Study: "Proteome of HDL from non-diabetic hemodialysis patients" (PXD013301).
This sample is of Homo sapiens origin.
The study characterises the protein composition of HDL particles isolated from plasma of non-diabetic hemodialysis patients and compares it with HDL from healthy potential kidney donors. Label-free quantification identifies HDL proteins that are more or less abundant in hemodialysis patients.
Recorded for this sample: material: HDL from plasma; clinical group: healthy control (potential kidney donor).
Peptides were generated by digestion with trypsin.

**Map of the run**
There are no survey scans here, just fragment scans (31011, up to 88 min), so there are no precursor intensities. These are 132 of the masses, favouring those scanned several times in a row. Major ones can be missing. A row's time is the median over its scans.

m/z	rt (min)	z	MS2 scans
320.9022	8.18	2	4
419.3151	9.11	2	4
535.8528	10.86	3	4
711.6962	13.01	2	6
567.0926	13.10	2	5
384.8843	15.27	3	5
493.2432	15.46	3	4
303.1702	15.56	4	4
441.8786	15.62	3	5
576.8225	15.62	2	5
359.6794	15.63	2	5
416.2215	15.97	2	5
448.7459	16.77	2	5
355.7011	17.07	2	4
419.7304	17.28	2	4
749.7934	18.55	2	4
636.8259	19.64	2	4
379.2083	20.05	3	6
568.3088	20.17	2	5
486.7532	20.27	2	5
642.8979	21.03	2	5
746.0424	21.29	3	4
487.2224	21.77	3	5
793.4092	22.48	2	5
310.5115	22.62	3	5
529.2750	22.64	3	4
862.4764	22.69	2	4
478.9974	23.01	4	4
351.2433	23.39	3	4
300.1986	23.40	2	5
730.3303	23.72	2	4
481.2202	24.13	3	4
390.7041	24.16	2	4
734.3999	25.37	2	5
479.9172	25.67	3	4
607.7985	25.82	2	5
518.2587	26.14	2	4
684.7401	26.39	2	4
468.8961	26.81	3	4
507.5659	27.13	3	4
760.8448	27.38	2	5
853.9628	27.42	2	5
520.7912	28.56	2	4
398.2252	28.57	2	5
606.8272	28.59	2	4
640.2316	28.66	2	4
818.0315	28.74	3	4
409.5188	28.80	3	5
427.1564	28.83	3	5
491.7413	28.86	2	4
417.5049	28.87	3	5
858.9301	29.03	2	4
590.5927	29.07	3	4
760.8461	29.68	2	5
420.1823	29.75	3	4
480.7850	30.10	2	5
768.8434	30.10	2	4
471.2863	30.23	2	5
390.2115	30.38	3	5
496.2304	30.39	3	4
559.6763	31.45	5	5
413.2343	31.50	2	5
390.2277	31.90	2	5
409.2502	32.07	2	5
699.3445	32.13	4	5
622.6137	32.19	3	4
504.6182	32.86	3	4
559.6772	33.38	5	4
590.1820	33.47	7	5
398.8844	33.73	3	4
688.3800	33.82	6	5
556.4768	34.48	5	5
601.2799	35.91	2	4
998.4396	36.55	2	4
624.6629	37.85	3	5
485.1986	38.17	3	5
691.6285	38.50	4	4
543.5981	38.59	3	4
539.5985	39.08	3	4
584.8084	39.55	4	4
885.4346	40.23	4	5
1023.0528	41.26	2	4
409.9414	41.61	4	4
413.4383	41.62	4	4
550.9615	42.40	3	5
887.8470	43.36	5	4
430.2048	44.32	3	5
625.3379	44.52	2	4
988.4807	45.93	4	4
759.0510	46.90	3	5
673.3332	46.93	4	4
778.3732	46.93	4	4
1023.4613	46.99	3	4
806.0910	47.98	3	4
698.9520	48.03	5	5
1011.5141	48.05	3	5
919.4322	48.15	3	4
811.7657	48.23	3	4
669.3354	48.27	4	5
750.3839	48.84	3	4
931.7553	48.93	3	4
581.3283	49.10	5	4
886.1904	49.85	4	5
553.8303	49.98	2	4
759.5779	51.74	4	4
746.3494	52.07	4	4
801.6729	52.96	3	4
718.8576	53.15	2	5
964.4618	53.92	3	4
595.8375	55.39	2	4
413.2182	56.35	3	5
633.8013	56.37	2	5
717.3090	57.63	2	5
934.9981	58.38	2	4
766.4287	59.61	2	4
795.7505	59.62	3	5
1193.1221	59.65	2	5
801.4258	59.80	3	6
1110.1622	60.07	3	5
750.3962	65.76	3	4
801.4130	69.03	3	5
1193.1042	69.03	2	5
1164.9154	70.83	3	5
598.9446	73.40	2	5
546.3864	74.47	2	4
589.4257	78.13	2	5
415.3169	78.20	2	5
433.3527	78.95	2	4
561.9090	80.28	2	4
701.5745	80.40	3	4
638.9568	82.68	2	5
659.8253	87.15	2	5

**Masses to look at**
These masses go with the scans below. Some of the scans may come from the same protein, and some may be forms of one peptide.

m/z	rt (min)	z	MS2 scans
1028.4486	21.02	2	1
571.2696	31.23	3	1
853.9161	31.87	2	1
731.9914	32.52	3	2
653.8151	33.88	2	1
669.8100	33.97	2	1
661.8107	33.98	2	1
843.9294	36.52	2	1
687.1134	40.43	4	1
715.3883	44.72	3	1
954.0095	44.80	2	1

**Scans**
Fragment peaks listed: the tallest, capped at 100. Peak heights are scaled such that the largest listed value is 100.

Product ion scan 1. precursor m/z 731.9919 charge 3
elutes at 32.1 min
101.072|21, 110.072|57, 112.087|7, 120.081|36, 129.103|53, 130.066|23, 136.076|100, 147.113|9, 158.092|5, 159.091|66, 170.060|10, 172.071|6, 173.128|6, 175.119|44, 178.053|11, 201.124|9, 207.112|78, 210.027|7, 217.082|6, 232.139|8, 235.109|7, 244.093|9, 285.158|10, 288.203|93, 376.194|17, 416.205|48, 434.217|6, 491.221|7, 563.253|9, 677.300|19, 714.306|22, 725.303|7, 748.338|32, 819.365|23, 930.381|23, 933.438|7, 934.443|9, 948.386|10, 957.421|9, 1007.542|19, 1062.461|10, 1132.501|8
First choice: FFGHGAEDSLADQAANEW(ox)GR
Probability: 0.40
Marked peaks: 175.119 is y1; 232.139 is y2; 434.217 is y3; 563.253 is y4; 677.300 is y5; 748.338 is y6; 819.365 is y7; 1062.461 is y9; 948.386 is b9; 1132.501 is b11; 158.092 is y1-NH3; 416.205 is y3-H2O; 930.381 is b9-H2O; 101.072 is imm Q; 110.072 is imm H; 112.087 is imm R-NH3; 120.081 is imm F; 159.091 is imm W

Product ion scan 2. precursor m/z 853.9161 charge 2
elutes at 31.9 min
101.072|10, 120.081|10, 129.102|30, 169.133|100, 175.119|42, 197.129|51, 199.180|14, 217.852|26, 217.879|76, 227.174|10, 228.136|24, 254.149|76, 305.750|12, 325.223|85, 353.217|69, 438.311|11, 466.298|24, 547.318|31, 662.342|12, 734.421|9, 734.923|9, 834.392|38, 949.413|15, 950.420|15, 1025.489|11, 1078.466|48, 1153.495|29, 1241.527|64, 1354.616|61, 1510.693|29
First choice: PVGVLYEDGDDTVATR
Probability: 0.99
Marked peaks: 175.119 is y1; 547.318 is y5; 662.342 is y6; 834.392 is y8; 949.413 is y9; 1078.466 is y10; 1241.527 is y11; 1354.616 is y12; 1510.693 is y14; 197.129 is b2; 254.149 is b3; 353.217 is b4; 466.298 is b5; 169.133 is a2; 325.223 is a4; 950.420 is y9 isotope

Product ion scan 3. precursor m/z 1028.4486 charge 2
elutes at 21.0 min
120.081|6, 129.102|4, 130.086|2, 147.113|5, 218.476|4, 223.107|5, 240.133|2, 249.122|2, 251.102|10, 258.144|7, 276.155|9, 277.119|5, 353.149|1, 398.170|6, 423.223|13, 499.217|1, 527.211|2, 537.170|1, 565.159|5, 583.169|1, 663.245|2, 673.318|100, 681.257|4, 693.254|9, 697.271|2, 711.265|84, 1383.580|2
First choice: YSMEKIM(ox)PEEEYSEFK
Probability: 0.85
Lower-ranked matches: YSM(ox)EKIMPEEEYSEFK (prob. 0.05)
Marked peaks for the leading candidate: 147.113 is y1; 423.223 is y3; 673.318 is y5; 251.102 is b2; 1383.580 is b11; 129.102 is y1-H2O; 130.086 is y1-NH3; 223.107 is a2; 240.133 is EK-H2O internal; 249.122 is EF-CO internal; 258.144 is EK internal; 277.119 is EF internal; 527.211 is YSEF internal; 120.081 is imm F

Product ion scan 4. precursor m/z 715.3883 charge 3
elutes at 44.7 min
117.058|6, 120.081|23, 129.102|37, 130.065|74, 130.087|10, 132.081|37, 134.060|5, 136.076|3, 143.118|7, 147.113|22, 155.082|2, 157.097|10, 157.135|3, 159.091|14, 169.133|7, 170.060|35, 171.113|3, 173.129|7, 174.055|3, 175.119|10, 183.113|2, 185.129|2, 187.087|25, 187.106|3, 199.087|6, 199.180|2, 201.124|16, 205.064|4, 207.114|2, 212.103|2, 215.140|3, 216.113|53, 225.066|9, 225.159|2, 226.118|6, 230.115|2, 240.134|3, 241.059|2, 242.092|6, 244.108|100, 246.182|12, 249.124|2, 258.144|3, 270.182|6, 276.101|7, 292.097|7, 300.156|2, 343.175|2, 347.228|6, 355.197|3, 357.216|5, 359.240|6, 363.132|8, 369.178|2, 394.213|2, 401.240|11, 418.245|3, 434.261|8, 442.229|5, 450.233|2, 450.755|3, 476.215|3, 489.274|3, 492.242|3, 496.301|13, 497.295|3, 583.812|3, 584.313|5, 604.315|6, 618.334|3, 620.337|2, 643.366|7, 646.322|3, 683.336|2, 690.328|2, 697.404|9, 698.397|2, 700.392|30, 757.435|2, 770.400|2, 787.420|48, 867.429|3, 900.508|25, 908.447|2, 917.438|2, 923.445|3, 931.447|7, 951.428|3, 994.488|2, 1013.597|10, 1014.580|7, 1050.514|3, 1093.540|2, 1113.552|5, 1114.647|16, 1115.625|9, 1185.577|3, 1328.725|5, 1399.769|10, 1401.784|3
First choice: VGLSGM(ox)AIADVTLLSGFHALR
Probability: 0.99
Marked peaks: 175.119 is y1; 359.240 is y3; 496.301 is y4; 643.366 is y5; 700.392 is y6; 787.420 is y7; 394.213 is y7 2+; 900.508 is y8; 450.755 is y8 2+; 1013.597 is y9; 1114.647 is y10; 1328.725 is y12; 1399.769 is y13; 157.097 is b2; 270.182 is b3; 357.216 is b4; 931.447 is b10; 770.400 is y7-NH3; 1113.552 is b12-H2O; 129.102 is a2; 240.134 is GLS-H2O internal; 258.144 is GLS internal; 276.101 is GM(ox)A internal; 292.097 is SGM(ox) internal; 300.156 is IAD internal; 363.132 is SGM(ox)A internal; 120.081 is imm F

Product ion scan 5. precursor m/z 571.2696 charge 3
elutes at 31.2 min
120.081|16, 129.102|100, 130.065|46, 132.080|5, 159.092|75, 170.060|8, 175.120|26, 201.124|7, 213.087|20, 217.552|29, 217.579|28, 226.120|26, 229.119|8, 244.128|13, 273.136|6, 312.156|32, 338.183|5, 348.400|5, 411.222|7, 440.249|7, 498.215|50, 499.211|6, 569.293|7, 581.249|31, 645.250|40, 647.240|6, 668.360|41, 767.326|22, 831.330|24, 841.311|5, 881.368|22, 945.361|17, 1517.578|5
First choice: LDKPDVVNWM(ox)C(cam)YR
Probability: 0.99
Marked peaks: 175.120 is y1; 338.183 is y2; 498.215 is y3; 645.250 is y4; 831.330 is y5; 229.119 is b2; 569.293 is b5; 668.360 is b6; 581.249 is y4-CH4SO; 201.124 is a2; 213.087 is PD internal; 244.128 is DK internal; 312.156 is PDV internal; 411.222 is PDVV internal; 440.249 is KPDV internal; 159.092 is imm W

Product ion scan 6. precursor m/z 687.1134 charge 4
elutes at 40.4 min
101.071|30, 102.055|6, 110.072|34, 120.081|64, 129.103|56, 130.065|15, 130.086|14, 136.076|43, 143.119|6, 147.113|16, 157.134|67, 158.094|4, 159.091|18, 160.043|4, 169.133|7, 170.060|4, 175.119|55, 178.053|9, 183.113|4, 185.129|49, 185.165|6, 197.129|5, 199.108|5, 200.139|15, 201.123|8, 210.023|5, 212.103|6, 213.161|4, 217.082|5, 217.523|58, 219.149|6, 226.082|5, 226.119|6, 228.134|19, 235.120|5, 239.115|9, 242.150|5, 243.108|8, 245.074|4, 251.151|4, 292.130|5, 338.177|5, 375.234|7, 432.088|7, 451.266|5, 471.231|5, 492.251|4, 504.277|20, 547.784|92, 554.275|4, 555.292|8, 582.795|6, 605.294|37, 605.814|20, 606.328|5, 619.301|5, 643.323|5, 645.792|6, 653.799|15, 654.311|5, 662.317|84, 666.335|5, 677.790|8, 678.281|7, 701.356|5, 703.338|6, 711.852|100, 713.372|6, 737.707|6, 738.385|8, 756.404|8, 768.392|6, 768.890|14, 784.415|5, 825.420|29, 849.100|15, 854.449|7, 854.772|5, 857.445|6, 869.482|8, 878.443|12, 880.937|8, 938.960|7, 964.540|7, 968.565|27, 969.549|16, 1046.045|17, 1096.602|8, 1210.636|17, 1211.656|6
First choice: LAGYLHTLVQNLVNN(deam)GYVRDETVR
Probability: 0.98
Marked peaks: 175.119 is y1; 375.234 is y3; 504.277 is y4; 619.301 is y5; 547.784 is y9 2+; 605.294 is y10 2+; 662.317 is y11 2+; 711.852 is y12 2+; 768.392 is y13 2+; 825.420 is y14 2+; 1046.045 is y18 2+; 854.449 is y22 3+; 185.129 is b2; 242.150 is b3; 756.404 is b7; 869.482 is b8; 968.565 is b9; 1096.602 is b10; 1210.636 is b11; 158.094 is y1-NH3; 857.445 is y7-NH3; 653.799 is y11-NH3 2+; 703.338 is y12-NH3 2+; 880.937 is y15-NH3 2+; 738.385 is b7-H2O; 157.134 is a2; 183.113 is TV-H2O internal; 185.165 is LV-CO internal; 200.139 is VQ-CO internal; 201.123 is TV internal; 213.161 is LV internal; 228.134 is VQ internal; 239.115 is HT internal; 243.108 is QN internal; 251.151 is LH internal; 292.130 is AGY internal; 451.266 is HTLV internal; 101.071 is imm Q; 102.055 is imm E; 110.072 is imm H; 136.076 is imm Y

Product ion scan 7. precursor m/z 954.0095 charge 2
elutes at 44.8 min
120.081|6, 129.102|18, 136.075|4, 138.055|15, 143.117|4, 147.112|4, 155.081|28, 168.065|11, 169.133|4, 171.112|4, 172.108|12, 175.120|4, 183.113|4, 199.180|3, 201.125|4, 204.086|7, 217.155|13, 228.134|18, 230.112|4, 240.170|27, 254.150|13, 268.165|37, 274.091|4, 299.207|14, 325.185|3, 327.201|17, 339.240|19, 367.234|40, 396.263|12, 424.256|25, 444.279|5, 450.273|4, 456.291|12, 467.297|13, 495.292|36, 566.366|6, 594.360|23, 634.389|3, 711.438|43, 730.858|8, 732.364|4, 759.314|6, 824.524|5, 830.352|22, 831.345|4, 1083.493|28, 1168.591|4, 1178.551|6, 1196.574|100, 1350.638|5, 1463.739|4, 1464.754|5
First choice: KEGEEADAPGVIPGIVGAVV
Probability: 0.90
Marked peaks: 217.155 is y2; 444.279 is y5; 711.438 is y8; 824.524 is y9; 759.314 is b7; 830.352 is b8; 1083.493 is b11; 1196.574 is b12; 1350.638 is b14; 1463.739 is b15; 732.364 is b15 2+; 327.201 is y4-H2O; 1178.551 is b12-H2O; 228.134 is VGA internal; 254.150 is PGV internal; 268.165 is IPG internal; 325.185 is APGV internal; 367.234 is PGVI internal; 424.256 is PGIVG internal; 495.292 is PGIVGA internal; 1464.754 is b15 isotope

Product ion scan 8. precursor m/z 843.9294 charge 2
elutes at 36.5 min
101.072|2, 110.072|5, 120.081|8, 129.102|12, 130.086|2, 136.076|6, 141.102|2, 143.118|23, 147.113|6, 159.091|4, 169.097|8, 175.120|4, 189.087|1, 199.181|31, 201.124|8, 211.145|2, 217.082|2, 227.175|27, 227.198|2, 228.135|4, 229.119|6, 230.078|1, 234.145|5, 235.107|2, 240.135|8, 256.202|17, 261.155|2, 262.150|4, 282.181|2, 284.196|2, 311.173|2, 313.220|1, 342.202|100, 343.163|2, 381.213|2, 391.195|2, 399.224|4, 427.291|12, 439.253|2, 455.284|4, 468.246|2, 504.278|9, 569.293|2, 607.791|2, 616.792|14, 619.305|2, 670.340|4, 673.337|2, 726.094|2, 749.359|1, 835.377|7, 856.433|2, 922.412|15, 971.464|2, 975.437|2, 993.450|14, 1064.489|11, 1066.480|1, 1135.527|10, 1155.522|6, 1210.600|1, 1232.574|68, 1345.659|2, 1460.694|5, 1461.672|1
First choice: LLDLPAAASSEDIERS
Probability: 0.99
Marked peaks: 262.150 is y2; 391.195 is y3; 504.278 is y4; 619.305 is y5; 835.377 is y7; 922.412 is y8; 993.450 is y9; 1064.489 is y10; 1135.527 is y11; 1232.574 is y12; 616.792 is y12 2+; 1345.659 is y13; 673.337 is y13 2+; 1460.694 is y14; 227.175 is b2; 342.202 is b3; 455.284 is b4; 975.437 is y9-H2O; 607.791 is y12-H2O 2+; 199.181 is a2; 427.291 is a4; 141.102 is PA-CO internal; 169.097 is PA internal; 189.087 is SE-CO internal; 201.124 is LD-CO internal; 211.145 is LP internal; 217.082 is SE internal; 229.119 is LD internal; 240.135 is PAA internal; 282.181 is LPA internal; 311.173 is PAAA internal; 439.253 is LDLP internal

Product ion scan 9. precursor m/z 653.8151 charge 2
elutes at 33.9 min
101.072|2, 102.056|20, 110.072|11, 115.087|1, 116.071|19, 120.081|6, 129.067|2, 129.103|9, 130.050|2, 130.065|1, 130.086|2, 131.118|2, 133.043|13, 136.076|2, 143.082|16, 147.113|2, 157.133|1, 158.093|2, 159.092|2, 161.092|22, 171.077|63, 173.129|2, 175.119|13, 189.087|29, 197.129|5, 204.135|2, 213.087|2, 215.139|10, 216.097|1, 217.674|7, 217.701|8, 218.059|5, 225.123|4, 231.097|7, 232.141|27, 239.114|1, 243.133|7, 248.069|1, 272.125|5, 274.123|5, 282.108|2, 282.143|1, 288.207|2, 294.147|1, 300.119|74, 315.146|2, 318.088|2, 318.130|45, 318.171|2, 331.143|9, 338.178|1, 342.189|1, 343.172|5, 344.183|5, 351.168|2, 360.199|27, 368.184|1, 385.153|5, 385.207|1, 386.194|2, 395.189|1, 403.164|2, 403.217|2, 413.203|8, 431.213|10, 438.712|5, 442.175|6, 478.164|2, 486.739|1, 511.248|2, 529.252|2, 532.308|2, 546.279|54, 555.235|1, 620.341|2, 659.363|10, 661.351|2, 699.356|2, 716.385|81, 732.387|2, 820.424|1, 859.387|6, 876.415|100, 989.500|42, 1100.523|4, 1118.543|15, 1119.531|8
First choice: STELC(cam)GLWQGR
Probability: 0.99
Marked peaks: 175.119 is y1; 232.141 is y2; 360.199 is y3; 546.279 is y4; 659.363 is y5; 716.385 is y6; 876.415 is y7; 438.712 is y7 2+; 989.500 is y8; 1118.543 is y9; 189.087 is b2; 318.130 is b3; 431.213 is b4; 158.093 is y1-NH3; 342.189 is y3-H2O; 343.172 is y3-NH3; 529.252 is y4-NH3; 699.356 is y6-NH3; 859.387 is y7-NH3; 486.739 is y8-NH3 2+; 1100.523 is y9-H2O; 171.077 is b2-H2O; 300.119 is b3-H2O; 413.203 is b4-H2O; 161.092 is a2; 403.217 is a4; 213.087 is TE-H2O internal; 215.139 is EL-CO internal; 218.059 is C(cam)G internal; 225.123 is EL-H2O internal; 231.097 is TE internal; 243.133 is EL internal; 274.123 is LC(cam) internal; 315.146 is WQ internal; 331.143 is LC(cam)G internal; 344.183 is TEL internal; 385.153 is ELC(cam)-H2O internal; 403.164 is ELC(cam) internal; 101.072 is imm Q; 102.056 is imm E; 133.043 is imm C(cam); 159.092 is imm W

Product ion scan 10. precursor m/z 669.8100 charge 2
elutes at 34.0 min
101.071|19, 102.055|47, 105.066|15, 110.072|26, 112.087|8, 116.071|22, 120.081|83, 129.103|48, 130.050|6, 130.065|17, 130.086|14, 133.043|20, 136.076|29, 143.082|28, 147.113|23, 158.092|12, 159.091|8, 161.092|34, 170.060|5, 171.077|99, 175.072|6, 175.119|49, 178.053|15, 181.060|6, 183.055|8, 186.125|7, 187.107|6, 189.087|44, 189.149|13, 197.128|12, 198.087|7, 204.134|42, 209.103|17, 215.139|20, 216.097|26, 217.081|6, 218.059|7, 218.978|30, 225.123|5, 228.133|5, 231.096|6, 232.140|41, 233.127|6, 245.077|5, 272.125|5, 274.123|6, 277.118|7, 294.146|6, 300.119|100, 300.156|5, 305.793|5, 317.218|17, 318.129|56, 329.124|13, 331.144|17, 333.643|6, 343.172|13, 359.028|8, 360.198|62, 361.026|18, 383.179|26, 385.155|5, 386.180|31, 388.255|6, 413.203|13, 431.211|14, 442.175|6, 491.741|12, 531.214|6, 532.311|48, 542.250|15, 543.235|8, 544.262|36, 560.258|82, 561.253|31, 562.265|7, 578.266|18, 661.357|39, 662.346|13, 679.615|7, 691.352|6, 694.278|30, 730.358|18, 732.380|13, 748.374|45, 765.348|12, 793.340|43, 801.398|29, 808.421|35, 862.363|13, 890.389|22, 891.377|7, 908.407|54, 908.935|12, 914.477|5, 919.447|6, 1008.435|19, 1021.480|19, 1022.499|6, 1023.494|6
Compared with scan 9, this peptide measures about 31.99 Da heavier. Recurring here: that scan's b2, b3, b4, y1, y2 and y3. Moved by the same mass: scan 9's y4 to 578.266, y5 to 691.352, y6 to 748.374, y7 to 908.407, y8 to 1021.480.
First choice: STELC(cam)GLW(diox)QGR
Probability: 0.90
Marked peaks: 175.119 is y1; 232.140 is y2; 360.198 is y3; 578.266 is y4; 691.352 is y5; 748.374 is y6; 908.407 is y7; 1021.480 is y8; 189.087 is b2; 318.129 is b3; 431.211 is b4; 158.092 is y1-NH3; 343.172 is y3-NH3; 560.258 is y4-H2O; 891.377 is y7-NH3; 171.077 is b2-H2O; 300.119 is b3-H2O; 413.203 is b4-H2O; 161.092 is a2; 331.144 is LC(cam)G internal; 101.071 is imm Q; 102.055 is imm E; 112.087 is imm R-NH3; 133.043 is imm C(cam); 159.091 is imm W

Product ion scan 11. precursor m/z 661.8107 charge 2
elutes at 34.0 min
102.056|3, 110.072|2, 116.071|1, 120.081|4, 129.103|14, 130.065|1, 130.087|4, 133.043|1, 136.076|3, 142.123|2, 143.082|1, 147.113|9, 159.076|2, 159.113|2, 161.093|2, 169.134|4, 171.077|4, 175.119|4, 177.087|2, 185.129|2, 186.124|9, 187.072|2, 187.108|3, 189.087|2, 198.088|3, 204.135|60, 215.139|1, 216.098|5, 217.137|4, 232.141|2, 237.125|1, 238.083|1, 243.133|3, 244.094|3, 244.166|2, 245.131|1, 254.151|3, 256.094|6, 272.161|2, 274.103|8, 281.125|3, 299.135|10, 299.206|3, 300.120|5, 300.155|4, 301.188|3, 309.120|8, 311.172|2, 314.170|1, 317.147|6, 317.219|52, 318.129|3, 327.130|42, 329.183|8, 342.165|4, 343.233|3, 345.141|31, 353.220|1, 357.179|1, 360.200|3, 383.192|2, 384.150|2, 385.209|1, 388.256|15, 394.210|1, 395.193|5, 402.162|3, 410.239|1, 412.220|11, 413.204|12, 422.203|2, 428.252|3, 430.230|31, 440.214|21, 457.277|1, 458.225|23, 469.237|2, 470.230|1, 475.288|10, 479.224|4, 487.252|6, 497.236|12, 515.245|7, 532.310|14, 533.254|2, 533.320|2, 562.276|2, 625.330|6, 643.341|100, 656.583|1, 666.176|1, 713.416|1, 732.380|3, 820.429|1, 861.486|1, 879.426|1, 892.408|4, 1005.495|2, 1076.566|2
First choice: STELC(cam)GLW(ox)QGR
Probability: 0.40
Marked peaks: 175.119 is y1; 232.141 is y2; 360.200 is y3; 562.276 is y4; 732.380 is y6; 892.408 is y7; 1005.495 is y8; 189.087 is b2; 318.129 is b3; 171.077 is b2-H2O; 300.120 is b3-H2O; 413.204 is b4-H2O; 161.093 is a2; 102.056 is imm E; 133.043 is imm C(cam)

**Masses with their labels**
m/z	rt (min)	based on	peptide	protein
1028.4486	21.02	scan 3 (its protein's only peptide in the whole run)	YSMEKIM(ox)PEEEYSEFK (site uncertain)	RASA1 (rests on one peptide)
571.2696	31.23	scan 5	LDKPDVVNWM(ox)C(cam)YR	LCAT
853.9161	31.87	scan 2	PVGVLYEDGDDTVATR	LCAT
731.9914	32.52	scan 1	FFGHGAEDSLADQAANEW(ox)GR (only a guess)	SAA1, if the peptide is right
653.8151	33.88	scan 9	STELC(cam)GLWQGR	LCAT
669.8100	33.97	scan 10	STELC(cam)GLW(diox)QGR	LCAT
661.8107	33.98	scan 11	STELC(cam)GLW(ox)QGR (only a guess)	LCAT, if the peptide is right
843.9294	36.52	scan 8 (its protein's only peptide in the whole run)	LLDLPAAASSEDIERS	GAL (rests on one peptide)
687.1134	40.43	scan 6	LAGYLHTLVQNLVNN(deam)GYVRDETVR	LCAT
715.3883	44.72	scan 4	VGLSGM(ox)AIADVTLLSGFHALR	C4A (or a close relative)
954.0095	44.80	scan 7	KEGEEADAPGVIPGIVGAVV	CD99

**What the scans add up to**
- Scans 2, 5, 6, 9 and 10: 4 peptides of Phosphatidylcholine-sterol acyltransferase (LCAT, P04180). These scans cover residues 64-76, 141-164 and 360-386 of its 440 residues. Scan 11 may belong here too.